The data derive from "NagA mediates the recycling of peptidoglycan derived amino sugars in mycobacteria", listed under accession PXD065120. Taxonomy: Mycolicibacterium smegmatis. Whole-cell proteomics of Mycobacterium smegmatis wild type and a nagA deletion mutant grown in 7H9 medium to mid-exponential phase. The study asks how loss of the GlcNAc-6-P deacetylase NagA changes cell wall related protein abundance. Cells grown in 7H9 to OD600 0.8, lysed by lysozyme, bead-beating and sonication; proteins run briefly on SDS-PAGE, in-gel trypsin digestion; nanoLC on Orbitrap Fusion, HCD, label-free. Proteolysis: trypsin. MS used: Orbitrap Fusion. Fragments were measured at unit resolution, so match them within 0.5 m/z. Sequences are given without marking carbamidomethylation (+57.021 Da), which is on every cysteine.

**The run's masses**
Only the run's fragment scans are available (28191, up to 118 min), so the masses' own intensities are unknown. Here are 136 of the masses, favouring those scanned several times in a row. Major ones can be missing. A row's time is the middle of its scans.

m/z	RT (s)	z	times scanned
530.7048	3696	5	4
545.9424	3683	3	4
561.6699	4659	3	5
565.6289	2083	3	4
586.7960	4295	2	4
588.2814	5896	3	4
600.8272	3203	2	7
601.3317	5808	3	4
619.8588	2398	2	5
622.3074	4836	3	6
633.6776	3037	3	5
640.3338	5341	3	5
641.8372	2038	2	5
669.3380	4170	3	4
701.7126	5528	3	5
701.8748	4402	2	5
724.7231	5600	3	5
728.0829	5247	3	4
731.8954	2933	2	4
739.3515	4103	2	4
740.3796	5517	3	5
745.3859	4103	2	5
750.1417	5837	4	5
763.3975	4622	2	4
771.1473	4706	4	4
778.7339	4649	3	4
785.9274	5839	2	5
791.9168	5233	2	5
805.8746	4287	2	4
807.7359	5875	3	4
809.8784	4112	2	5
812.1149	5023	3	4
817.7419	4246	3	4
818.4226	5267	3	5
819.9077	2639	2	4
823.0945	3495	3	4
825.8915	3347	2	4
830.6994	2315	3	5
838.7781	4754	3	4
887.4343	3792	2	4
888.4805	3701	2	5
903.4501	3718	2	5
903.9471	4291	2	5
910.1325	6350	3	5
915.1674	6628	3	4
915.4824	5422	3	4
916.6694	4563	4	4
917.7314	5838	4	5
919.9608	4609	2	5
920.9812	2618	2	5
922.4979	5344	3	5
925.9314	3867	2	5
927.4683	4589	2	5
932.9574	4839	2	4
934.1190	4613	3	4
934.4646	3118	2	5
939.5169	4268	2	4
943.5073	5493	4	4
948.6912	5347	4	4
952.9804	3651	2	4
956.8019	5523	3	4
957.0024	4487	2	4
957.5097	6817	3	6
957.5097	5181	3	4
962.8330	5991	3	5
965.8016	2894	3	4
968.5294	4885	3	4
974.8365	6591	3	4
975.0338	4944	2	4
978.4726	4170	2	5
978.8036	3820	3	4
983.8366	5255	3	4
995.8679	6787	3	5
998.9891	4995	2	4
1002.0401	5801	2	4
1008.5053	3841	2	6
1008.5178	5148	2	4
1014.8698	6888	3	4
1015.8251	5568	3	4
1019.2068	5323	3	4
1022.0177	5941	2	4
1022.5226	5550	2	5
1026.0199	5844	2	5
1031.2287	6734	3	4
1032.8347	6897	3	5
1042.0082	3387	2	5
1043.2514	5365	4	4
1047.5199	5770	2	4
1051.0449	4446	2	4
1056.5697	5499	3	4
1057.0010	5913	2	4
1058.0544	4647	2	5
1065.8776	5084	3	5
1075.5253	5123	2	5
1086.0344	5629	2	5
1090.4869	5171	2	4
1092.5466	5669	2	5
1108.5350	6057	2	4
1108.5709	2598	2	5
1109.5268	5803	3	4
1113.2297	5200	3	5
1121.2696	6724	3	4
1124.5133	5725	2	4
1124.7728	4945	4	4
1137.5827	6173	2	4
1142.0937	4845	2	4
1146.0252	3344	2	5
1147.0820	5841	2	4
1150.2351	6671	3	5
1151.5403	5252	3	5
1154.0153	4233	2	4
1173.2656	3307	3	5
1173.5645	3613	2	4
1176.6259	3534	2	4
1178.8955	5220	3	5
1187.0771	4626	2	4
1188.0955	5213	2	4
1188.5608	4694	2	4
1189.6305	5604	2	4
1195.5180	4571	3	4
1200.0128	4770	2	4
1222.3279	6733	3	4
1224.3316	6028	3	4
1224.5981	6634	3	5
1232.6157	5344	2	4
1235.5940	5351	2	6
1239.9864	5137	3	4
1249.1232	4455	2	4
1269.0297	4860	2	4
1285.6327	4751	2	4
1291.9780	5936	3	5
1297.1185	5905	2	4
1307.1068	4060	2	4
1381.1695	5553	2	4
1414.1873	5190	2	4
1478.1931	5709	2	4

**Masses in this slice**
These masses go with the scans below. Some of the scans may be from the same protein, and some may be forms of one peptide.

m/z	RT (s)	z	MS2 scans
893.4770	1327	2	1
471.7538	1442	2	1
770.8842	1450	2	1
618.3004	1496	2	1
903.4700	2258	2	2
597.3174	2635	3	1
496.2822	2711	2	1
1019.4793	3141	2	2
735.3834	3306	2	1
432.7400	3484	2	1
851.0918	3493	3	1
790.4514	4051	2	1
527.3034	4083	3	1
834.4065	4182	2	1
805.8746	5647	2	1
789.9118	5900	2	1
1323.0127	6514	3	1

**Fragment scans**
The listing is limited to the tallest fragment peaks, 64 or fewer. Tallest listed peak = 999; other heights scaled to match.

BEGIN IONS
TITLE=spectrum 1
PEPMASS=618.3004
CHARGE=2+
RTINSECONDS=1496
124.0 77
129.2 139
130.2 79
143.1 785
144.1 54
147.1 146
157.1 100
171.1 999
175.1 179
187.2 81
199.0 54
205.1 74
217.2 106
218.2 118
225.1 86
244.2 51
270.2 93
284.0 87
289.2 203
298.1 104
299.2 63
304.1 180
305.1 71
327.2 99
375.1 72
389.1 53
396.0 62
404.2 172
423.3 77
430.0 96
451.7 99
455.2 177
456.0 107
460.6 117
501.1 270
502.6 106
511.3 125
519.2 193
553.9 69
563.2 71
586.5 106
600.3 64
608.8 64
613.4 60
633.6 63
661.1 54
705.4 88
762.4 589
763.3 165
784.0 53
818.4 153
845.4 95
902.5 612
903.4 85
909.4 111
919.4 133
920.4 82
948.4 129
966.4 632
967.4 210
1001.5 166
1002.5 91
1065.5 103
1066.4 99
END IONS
Assigned peaks:
147.1 y1 +K
218.2 y2 +A
289.2 y3 +A
404.2 y4 +D
519.2 y5 +D
705.4 y7 +SV
762.4 y8 +G
909.4 y9 +M[Oxidation]
455.2 y9++
966.4 y10 +G
1065.5 y11 +V
171.1 b2 +AV
270.2 b3 +V
327.2 b4 +G
129.2 y1-H2O
948.4 y10-H2O
143.1 a2
919.4 a10
763.3 y8 isotope
967.4 y10 isotope
Call: AVVGM[Oxidation]GSVDDAAK 0.99
Source protein: Luciferase-like domain-containing protein (MSMEI_0725, I7F6J0)

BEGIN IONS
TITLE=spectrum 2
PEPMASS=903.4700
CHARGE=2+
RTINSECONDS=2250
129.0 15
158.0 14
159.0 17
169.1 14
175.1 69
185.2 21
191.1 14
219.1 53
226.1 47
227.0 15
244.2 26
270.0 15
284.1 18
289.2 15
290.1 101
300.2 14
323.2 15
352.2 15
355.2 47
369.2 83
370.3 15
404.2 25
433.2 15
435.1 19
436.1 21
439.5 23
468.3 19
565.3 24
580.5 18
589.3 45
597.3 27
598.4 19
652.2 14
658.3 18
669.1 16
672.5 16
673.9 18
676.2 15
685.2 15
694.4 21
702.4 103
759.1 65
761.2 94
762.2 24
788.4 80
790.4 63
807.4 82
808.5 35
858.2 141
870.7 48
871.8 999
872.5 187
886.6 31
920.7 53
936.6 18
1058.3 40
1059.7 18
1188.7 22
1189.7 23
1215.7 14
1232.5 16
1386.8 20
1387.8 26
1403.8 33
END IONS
Assigned peaks:
175.1 y1 +R
369.2 y3 +PP
807.4 y8
404.2 y8++
589.3 y11++ +QIE
1403.8 y13 +PE
702.4 y13++
219.1 b2 +M[Oxidation]A
290.1 b3 +A
565.3 y5-NH3
790.4 y8-NH3
1386.8 y13-NH3
370.3 y3 isotope
808.5 y8 isotope
Call: M[Oxidation]AALPEQIEPGAGRPPR 0.99
Source protein: Luciferase-like domain-containing protein (MSMEI_0725, I7F6J0)

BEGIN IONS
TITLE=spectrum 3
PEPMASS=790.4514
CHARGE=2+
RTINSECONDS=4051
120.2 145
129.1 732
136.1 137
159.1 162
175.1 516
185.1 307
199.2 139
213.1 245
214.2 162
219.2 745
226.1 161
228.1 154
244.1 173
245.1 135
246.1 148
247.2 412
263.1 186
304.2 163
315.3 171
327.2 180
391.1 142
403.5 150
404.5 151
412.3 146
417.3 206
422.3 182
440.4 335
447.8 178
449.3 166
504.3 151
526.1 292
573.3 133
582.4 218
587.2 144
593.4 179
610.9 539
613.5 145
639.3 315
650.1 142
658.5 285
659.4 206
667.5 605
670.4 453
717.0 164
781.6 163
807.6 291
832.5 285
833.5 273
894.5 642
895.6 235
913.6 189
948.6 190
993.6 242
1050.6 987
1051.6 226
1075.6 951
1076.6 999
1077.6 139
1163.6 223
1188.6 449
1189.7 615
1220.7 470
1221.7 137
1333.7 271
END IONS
Assigned peaks:
175.1 y1 +R
304.2 y2 +E
613.5 y5 +PLV
670.4 y6 +G
404.5 y7++ +H
894.5 y8 +S
447.8 y8++
993.6 y9 +V
1050.6 y10 +G
526.1 y10++
1163.6 y11 +L
582.4 y11++
1220.7 y12 +G
610.9 y12++
1333.7 y13 +L
667.5 y13++
717.0 y14++ +V
247.2 b2 +FV
417.3 b4 +LG
587.2 b6 +LG
219.2 a2
658.5 y13-H2O++ or a7
781.6 precursor-H2O++
895.6 y8 isotope
1051.6 y10 isotope
1221.7 y12 isotope
Call: FVLGLGVSHGPLVER 0.99
Source protein: Luciferase-like domain-containing protein (MSMEI_0725, I7F6J0)

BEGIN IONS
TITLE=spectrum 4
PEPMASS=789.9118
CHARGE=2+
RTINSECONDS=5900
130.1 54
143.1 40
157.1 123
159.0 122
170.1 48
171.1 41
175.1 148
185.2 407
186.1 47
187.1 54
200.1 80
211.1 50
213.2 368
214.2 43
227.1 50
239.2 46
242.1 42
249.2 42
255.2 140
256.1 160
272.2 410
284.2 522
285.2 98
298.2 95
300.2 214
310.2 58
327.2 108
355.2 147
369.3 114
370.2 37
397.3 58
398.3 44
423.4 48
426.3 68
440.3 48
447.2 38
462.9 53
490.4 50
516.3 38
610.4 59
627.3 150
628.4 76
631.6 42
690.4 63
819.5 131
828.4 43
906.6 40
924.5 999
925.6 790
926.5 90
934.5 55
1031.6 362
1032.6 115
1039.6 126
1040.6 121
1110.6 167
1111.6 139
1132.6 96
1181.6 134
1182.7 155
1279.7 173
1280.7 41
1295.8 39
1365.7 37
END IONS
Assigned peaks:
175.1 y1 +R
490.4 y4 +TIT
690.4 y6 +SL
819.5 y7 +E
934.5 y8 +D
1031.6 y9 +P
516.3 y9++
1132.6 y10 +T
1279.7 y11 +F
300.2 b2 +WL
447.2 b3 +F
157.1 y1-H2O
627.3 b5-H2O
272.2 a2
628.4 b5-H2O isotope
1032.6 y9 isotope
1280.7 y11 isotope
Call: WLFTPDESLTITR 0.99
Source protein: Transcriptional regulatory protein (MSMEG_4242, A0R031)

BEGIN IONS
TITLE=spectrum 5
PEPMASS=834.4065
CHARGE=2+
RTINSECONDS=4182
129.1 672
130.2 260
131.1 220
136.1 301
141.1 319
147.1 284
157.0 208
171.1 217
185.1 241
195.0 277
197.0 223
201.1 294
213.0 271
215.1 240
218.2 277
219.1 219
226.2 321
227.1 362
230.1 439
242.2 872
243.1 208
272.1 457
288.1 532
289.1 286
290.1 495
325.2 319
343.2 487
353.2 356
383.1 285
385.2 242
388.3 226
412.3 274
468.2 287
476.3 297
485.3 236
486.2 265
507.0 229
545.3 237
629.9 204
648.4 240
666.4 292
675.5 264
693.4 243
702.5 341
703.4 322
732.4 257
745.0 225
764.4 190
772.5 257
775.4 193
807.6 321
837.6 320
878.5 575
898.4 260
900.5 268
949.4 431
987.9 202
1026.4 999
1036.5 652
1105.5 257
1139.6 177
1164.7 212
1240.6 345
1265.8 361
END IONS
Assigned peaks:
476.3 y4
807.6 y7 +FLA
878.5 y8 +A
949.4 y9 +A
1036.5 y10 +S
1164.7 y11 +Q
1265.8 y12 +T
290.1 b2 +EC
272.1 b2-H2O
385.2 b3-H2O
486.2 b4-H2O
Call: ECLTQSAAFLAATER 0.99
Source protein: Luciferase-like domain-containing protein (MSMEI_0725, I7F6J0)

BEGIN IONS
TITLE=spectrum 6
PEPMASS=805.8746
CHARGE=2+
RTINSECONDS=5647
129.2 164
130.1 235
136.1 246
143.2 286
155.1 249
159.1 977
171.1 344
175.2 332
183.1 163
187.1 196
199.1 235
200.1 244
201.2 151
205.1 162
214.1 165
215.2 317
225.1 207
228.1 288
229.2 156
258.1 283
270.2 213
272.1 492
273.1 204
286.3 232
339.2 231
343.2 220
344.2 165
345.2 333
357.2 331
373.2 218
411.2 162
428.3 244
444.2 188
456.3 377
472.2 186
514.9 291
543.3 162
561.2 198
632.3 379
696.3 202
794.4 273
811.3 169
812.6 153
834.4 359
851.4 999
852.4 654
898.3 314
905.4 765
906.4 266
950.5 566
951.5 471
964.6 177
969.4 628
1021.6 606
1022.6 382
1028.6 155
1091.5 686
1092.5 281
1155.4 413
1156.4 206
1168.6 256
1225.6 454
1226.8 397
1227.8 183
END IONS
Assigned peaks:
175.2 y1 +R
696.3 y5
811.3 y6 +D
898.3 y7 +S
969.4 y8 +A
1155.4 y9 +W
171.1 b2 +IG
270.2 b3 +V
456.3 b4 +W
143.2 a2
428.3 a4
159.1 imm W
1156.4 y9 isotope
Call: IGVWWASDTWSM[Oxidation]R 0.99
Source protein: Luciferase-like domain-containing protein (MSMEI_0725, I7F6J0)

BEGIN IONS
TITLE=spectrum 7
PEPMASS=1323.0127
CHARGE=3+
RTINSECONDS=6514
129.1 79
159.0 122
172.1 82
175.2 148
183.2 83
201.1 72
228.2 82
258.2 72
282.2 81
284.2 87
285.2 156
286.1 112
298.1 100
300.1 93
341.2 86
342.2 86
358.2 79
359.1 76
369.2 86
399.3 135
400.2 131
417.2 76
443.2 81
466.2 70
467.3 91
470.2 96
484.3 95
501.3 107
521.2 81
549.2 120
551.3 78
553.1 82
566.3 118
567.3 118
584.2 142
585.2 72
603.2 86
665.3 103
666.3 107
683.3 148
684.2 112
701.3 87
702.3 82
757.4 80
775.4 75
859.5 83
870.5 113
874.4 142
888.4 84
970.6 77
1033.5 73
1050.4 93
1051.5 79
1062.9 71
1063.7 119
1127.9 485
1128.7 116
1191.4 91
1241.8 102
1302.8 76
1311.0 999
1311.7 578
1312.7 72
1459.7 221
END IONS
Assigned peaks:
175.2 y1 +R
549.2 y5
1128.7 y10
1241.8 y11 +L
1127.9 y21++
1311.0 y25++
874.4 y25+++
1459.7 y28++ +PAE
172.1 b2 +NG
285.2 b3 +I
501.3 b5 +DT
701.3 b7 +TV
1050.4 b9 +WY
484.3 b5-NH3
584.2 b6-H2O
683.3 b7-H2O
870.5 b8-NH3
1033.5 b9-NH3
859.5 a8
159.0 imm W
Call: NGIDTTVWYPAEPGPDESVLAELGVDLNRPIVAFVGR 0.90
Source protein: Alpha-maltose-1-phosphate synthase (glgM, A0R2E2)

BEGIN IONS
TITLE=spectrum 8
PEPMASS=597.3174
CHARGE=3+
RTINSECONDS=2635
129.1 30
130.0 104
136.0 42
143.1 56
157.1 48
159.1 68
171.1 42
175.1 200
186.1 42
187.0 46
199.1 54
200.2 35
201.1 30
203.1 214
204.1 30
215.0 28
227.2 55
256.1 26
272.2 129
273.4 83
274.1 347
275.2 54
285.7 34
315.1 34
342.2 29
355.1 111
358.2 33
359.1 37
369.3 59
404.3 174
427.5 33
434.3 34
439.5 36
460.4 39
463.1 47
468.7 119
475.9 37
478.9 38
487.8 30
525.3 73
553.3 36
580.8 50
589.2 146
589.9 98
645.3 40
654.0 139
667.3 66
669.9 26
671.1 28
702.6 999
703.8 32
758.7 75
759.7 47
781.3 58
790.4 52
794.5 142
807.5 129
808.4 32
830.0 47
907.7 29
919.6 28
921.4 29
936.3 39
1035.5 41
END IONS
Relative to scan 2, the neutral mass is about 16.00 Da lighter. Shared peaks include that scan's y1, y8, y8++, y11++ and y13++. Shifted by that mass: that scan's b2 to 203.1, b3 to 274.1.
Assigned peaks:
175.1 y1 +R
272.2 y2 +P
807.5 y8
404.3 y8++
589.2 y11++ +QIE
654.0 y12++ +E
702.6 y13++ +P
794.5 y15++ +AL
830.0 y16++ +A
203.1 b2 +MA
274.1 b3 +A
157.1 y1-H2O
256.1 b3-H2O
468.7 y9++ or y13+++
Call: MAALPEQIEPGAGRPPR 0.99
Source protein: Luciferase-like domain-containing protein (MSMEI_0725, I7F6J0)

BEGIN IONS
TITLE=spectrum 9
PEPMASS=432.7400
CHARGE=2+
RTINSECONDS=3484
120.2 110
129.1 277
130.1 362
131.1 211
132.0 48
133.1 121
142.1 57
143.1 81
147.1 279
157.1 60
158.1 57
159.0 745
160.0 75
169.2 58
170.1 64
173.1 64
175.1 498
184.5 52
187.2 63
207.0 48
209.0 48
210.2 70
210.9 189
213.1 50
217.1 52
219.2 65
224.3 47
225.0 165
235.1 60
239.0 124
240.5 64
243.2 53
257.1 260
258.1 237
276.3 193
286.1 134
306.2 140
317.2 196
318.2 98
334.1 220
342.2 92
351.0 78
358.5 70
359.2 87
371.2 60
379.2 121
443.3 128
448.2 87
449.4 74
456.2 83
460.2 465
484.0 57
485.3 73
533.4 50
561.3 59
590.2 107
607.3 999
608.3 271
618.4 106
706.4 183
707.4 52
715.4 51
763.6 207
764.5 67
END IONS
Assigned peaks:
175.1 y1 +R
460.2 y3 +WV
607.3 y4 +F
706.4 y5 +V
763.6 y6 +G
258.1 b3 +TGV
157.1 y1-H2O
257.1 y2-NH3
443.3 y3-NH3
120.2 imm F
608.3 y4 isotope
707.4 y5 isotope
764.5 y6 isotope
Call: TGVFWVR 0.98
Source protein: Alpha-maltose-1-phosphate synthase (glgM, A0R2E2)

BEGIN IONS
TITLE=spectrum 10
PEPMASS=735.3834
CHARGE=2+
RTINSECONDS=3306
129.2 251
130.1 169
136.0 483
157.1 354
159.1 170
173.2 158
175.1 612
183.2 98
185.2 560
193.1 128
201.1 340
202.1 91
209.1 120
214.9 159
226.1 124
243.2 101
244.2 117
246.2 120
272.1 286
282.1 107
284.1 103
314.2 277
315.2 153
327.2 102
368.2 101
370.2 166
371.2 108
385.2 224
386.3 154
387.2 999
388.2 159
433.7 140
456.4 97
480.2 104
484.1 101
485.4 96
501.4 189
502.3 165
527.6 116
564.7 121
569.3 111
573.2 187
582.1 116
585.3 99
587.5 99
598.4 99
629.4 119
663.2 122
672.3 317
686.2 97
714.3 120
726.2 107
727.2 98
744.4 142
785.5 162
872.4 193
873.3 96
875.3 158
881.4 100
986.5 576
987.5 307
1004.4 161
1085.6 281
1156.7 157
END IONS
Assigned peaks:
175.1 y1 +R
387.2 y3 +PD
502.3 y4 +D
573.2 y5 +A
672.3 y6 +V
785.5 y7 +L
872.4 y8 +S
986.5 y9 +N
1085.6 y10 +V
1156.7 y11 +A
185.2 b2 +LA
314.2 b3 +E
385.2 b4 +A
598.4 b6 +VN
272.1 y2-H2O
370.2 y3-NH3
456.4 a5
157.1 a2 or y1-H2O
388.2 y3 isotope
873.3 y8 isotope
987.5 y9 isotope
Call: LAEAVNSLVADPDR 0.99
Source protein: Alpha-maltose-1-phosphate synthase (glgM, A0R2E2)

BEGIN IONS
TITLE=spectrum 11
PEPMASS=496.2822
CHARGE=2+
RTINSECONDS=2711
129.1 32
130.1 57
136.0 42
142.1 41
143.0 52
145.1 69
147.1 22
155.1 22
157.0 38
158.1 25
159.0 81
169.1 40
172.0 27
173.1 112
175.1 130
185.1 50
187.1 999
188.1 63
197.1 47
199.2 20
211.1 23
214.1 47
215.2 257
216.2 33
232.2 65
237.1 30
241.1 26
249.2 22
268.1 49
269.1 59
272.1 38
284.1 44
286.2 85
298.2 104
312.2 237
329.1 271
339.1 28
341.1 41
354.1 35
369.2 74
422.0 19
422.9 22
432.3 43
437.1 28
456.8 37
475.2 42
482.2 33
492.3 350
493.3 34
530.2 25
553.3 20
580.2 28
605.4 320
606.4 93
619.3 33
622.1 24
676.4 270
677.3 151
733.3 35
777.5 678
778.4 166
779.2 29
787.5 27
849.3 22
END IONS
Assigned peaks:
175.1 y1 +R
232.2 y2 +G
329.1 y3 +P
492.3 y4 +Y
605.4 y5 +L
676.4 y6 +A
777.5 y7 +T
215.2 b2 +TL
214.1 y2-H2O
312.2 y3-NH3
475.2 y4-NH3
197.1 b2-H2O
298.2 b3-H2O
369.2 b4-H2O
187.1 a2
136.0 imm Y
493.3 y4 isotope
606.4 y5 isotope
677.3 y6 isotope
778.4 y7 isotope
Call: TLTALYPGR 0.99
Source protein: Luciferase-like domain-containing protein (MSMEI_0725, I7F6J0)

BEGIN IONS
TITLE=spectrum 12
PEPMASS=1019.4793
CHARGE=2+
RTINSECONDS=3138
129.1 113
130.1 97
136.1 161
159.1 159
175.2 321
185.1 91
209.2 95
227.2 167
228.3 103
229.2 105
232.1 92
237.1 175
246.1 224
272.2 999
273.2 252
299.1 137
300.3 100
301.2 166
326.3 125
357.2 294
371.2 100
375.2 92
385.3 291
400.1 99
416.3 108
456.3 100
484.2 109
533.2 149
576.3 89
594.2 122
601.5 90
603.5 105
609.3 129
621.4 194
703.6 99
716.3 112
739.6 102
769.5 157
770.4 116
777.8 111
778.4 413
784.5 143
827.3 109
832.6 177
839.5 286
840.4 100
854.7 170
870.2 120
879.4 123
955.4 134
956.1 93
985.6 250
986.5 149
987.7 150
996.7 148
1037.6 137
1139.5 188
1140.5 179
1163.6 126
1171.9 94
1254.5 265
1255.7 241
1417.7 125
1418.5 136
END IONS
Assigned peaks:
175.2 y1 +R
246.1 y2 +A
375.2 y3 +E
609.3 y5 +AY
839.5 y7 +TE
1139.5 y10 +AND
1254.5 y11 +D
1417.7 y12 +Y
159.1 b2 +TG
272.2 b3 +L
385.3 b4 +L
621.4 b6 +VH
784.5 b7 +Y
832.6 b15++
229.2 y2-NH3
603.5 b6-H2O
456.3 a5
357.2 a4 or y3-H2O
136.1 imm Y
840.4 y7 isotope
1255.7 y11 isotope
1418.5 y12 isotope
Call: TGLLVHYDANDTEAYEAR 0.99
Source protein: Alpha-maltose-1-phosphate synthase (glgM, A0R2E2)

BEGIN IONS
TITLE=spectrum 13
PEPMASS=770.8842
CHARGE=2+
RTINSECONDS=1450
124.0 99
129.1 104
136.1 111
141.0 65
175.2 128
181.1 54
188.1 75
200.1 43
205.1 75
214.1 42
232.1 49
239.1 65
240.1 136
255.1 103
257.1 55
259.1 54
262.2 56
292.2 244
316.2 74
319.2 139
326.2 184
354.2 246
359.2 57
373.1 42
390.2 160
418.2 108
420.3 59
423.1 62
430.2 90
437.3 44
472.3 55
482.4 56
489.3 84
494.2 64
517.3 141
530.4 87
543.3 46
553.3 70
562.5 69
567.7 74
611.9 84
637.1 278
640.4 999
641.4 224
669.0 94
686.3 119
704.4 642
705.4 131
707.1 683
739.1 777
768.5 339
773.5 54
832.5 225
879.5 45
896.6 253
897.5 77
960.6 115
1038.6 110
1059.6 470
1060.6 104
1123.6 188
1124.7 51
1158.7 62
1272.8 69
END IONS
Assigned peaks:
175.2 y1 +R
423.1 y3 +TM[Oxidation]
494.2 y4 +A
704.4 y6 +PL
832.5 y7 +K
960.6 y8 +Q
1123.6 y9 +Y
562.5 y9++
611.9 y10++ +V
640.4 y11++ +G
669.0 y12++ +G
205.1 b2 +GM[Oxidation]
262.2 b3 +G
319.2 b4 +G
418.2 b5 +V
686.3 y6-H2O
188.1 b2-NH3
390.2 a5
553.3 a6
136.1 imm Y
705.4 y6 isotope
1124.7 y9 isotope
Call: GM[Oxidation]GGVYQKPLATM[Oxidation]R 0.99
Source protein: Luciferase-like domain-containing protein (MSMEI_0725, I7F6J0)

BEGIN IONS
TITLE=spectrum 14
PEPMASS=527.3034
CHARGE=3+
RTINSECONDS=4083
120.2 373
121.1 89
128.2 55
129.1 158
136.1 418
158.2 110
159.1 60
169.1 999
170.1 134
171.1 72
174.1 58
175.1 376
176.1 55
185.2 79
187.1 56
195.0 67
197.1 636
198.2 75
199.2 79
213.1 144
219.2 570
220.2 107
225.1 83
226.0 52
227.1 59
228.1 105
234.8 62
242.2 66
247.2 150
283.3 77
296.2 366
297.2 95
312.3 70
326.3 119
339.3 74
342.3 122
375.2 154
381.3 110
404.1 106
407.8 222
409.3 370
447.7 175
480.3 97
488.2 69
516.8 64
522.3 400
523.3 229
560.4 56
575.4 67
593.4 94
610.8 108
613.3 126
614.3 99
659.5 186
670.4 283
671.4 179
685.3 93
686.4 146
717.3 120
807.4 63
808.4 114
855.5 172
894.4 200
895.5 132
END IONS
The same neutral mass as scan 3, in a different charge state. Shared peaks include scan 3's y1, y5, y6, y7++, y8, y8++, y12++ and y14++.
Assigned peaks:
175.1 y1 +R
613.3 y5
670.4 y6 +G
807.4 y7 +H
404.1 y7++
894.4 y8 +S
447.7 y8++
610.8 y12++
407.8 y12+++
717.3 y14++ +VL
247.2 b2 +FV
686.4 b7
488.2 y9-H2O++
516.8 y10-H2O++
342.3 b3-H2O
219.2 a2
120.2 imm F
895.5 y8 isotope
Call: FVLGLGVSHGPLVER 0.99
Source protein: Luciferase-like domain-containing protein (MSMEI_0725, I7F6J0)

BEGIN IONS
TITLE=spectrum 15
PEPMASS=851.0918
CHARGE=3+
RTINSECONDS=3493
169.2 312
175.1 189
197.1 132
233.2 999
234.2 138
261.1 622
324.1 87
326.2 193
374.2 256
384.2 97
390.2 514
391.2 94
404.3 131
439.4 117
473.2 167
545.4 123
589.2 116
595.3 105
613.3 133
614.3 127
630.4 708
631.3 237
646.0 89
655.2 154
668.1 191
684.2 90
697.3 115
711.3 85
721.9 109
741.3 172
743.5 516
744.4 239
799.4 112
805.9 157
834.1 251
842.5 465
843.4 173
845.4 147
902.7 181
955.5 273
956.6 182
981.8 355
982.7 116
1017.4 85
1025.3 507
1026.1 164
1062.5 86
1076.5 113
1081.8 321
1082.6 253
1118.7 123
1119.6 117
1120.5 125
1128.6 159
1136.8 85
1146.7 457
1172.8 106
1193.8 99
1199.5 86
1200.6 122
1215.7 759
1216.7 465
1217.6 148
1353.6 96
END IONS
Assigned peaks:
175.1 y1 +R
404.3 y3 +QT
630.4 y5 +PE
743.5 y6 +L
842.5 y7 +V
955.5 y8 +L
1118.7 y9 +Y
1215.7 y10 +P
741.3 y13++ +GAH
834.1 y15++ +AD
902.7 y16++ +H
981.8 y18++ +GT
1025.3 y19++ +S
1081.8 y20++ +L
261.1 b2 +M[Oxidation]I
390.2 b3 +E
1128.6 b11
1199.5 b12 +A
613.3 y5-NH3
1193.8 y22-H2O++
233.2 a2
845.4 precursor-H2O+++
391.2 b3 isotope
631.3 y5 isotope
744.4 y6 isotope
843.4 y7 isotope
1216.7 y10 isotope
Call: M[Oxidation]IELSGTHADGAHPYLVLPEQTR 0.99
Source protein: Luciferase-like domain-containing protein (MSMEI_0725, I7F6J0)

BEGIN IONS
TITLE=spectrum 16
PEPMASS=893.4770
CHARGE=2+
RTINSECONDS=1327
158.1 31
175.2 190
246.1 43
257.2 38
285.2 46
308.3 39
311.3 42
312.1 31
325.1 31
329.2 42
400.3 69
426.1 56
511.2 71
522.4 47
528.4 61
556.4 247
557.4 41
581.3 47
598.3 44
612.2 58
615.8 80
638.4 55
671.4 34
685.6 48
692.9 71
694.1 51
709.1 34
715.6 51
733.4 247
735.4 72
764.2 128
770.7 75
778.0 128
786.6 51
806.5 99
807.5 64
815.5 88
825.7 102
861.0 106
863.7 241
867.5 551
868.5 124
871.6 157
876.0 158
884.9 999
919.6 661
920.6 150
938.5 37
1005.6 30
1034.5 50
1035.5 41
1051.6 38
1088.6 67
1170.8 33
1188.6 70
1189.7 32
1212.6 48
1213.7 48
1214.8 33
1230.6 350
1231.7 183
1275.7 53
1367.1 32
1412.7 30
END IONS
Assigned peaks:
175.2 y1 +R
246.1 y2 +A
511.2 y4 +HQ
598.3 y5 +S
919.6 y8 +ALH
1230.6 y11 +PVD
615.8 y11++
786.6 y14++ +NAR
329.2 b3 +LTN
400.3 b4 +A
556.4 b5 +R
867.5 b8 +PVD
938.5 b9 +A
1051.6 b10 +L
1188.6 b11 +H
1275.7 b12 +S
1412.7 b13 +H
806.5 b15++ +QA
158.1 y1-NH3
581.3 y5-NH3
1212.6 y11-H2O
1213.7 y11-NH3
311.3 b3-H2O
1170.8 b11-H2O
528.4 a5
884.9 precursor-H2O++
557.4 b5 isotope
868.5 b8 isotope
1189.7 b11 isotope
1214.8 y11-NH3 isotope
1231.7 y11 isotope
Call: LTNARPVDALHSHQAR 0.99
Source protein: Transcriptional regulatory protein (MSMEG_4242, A0R031)

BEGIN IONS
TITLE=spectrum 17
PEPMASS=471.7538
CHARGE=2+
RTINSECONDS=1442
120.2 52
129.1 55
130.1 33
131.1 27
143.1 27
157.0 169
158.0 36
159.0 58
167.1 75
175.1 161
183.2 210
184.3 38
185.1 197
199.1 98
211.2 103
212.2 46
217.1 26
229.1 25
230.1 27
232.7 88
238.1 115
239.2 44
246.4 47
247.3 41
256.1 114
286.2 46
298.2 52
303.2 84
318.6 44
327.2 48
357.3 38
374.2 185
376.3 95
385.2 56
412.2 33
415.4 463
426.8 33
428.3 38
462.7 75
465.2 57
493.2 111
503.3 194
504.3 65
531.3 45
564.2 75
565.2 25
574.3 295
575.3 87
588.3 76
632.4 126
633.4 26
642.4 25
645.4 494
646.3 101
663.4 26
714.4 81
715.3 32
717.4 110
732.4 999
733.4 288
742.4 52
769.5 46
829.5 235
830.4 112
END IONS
Assigned peaks:
175.1 y1 +R
303.2 y3 +GA
374.2 y4 +A
503.3 y5 +E
574.3 y6 +A
645.4 y7 +A
732.4 y8 +S
829.5 y9 +P
415.4 y9++
211.2 b2 +LP
298.2 b3 +S
157.0 y1-H2O
229.1 y2-NH3
286.2 y3-NH3
357.3 y4-NH3
714.4 y8-H2O
183.2 a2
504.3 y5 isotope
575.3 y6 isotope
646.3 y7 isotope
733.4 y8 isotope
830.4 y9 isotope
Call: LPSAAEAGAR 0.99
Source protein: Luciferase-like domain-containing protein (MSMEI_0725, I7F6J0)

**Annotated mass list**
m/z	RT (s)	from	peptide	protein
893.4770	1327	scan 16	LTNARPVDALHSHQAR	Transcriptional regulatory protein (A0R031)
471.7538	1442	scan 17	LPSAAEAGAR	Luciferase-like domain-containing protein (I7F6J0)
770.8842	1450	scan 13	GM[Oxidation]GGVYQKPLATM[Oxidation]R	Luciferase-like domain-containing protein (I7F6J0)
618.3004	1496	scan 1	AVVGM[Oxidation]GSVDDAAK	Luciferase-like domain-containing protein (I7F6J0)
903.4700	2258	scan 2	M[Oxidation]AALPEQIEPGAGRPPR	Luciferase-like domain-containing protein (I7F6J0)
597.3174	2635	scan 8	MAALPEQIEPGAGRPPR	Luciferase-like domain-containing protein (I7F6J0)
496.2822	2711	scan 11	TLTALYPGR	Luciferase-like domain-containing protein (I7F6J0)
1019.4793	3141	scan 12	TGLLVHYDANDTEAYEAR	glgM
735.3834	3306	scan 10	LAEAVNSLVADPDR	glgM
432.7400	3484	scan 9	TGVFWVR	glgM
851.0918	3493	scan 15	M[Oxidation]IELSGTHADGAHPYLVLPEQTR	Luciferase-like domain-containing protein (I7F6J0)
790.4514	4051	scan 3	FVLGLGVSHGPLVER	Luciferase-like domain-containing protein (I7F6J0)
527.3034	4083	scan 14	FVLGLGVSHGPLVER	Luciferase-like domain-containing protein (I7F6J0)
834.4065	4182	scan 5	ECLTQSAAFLAATER	Luciferase-like domain-containing protein (I7F6J0)
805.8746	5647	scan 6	IGVWWASDTWSM[Oxidation]R	Luciferase-like domain-containing protein (I7F6J0)
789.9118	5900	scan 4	WLFTPDESLTITR	Transcriptional regulatory protein (A0R031)
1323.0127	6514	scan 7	NGIDTTVWYPAEPGPDESVLAELGVDLNRPIVAFVGR	glgM

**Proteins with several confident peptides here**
- Scans 1, 2, 3, 5, 6, 8, 11, 13, 14, 15 and 17: 9 peptides of Luciferase-like domain-containing protein (MSMEI_0725, I7F6J0). These scans cover residues 15-27, 53-67, 81-128, 134-150, 159-181 and 250-262 of its 302 residues.
- Scans 4 and 16: 2 peptides of Transcriptional regulatory protein (MSMEG_4242, A0R031). These scans cover residues 89-101 and 108-123 of its 134 residues.
- Scans 7, 9, 10 and 12: 4 peptides of Alpha-maltose-1-phosphate synthase (glgM, A0R2E2). These scans cover residues 171-207, 258-264 and 322-353 of its 387 residues.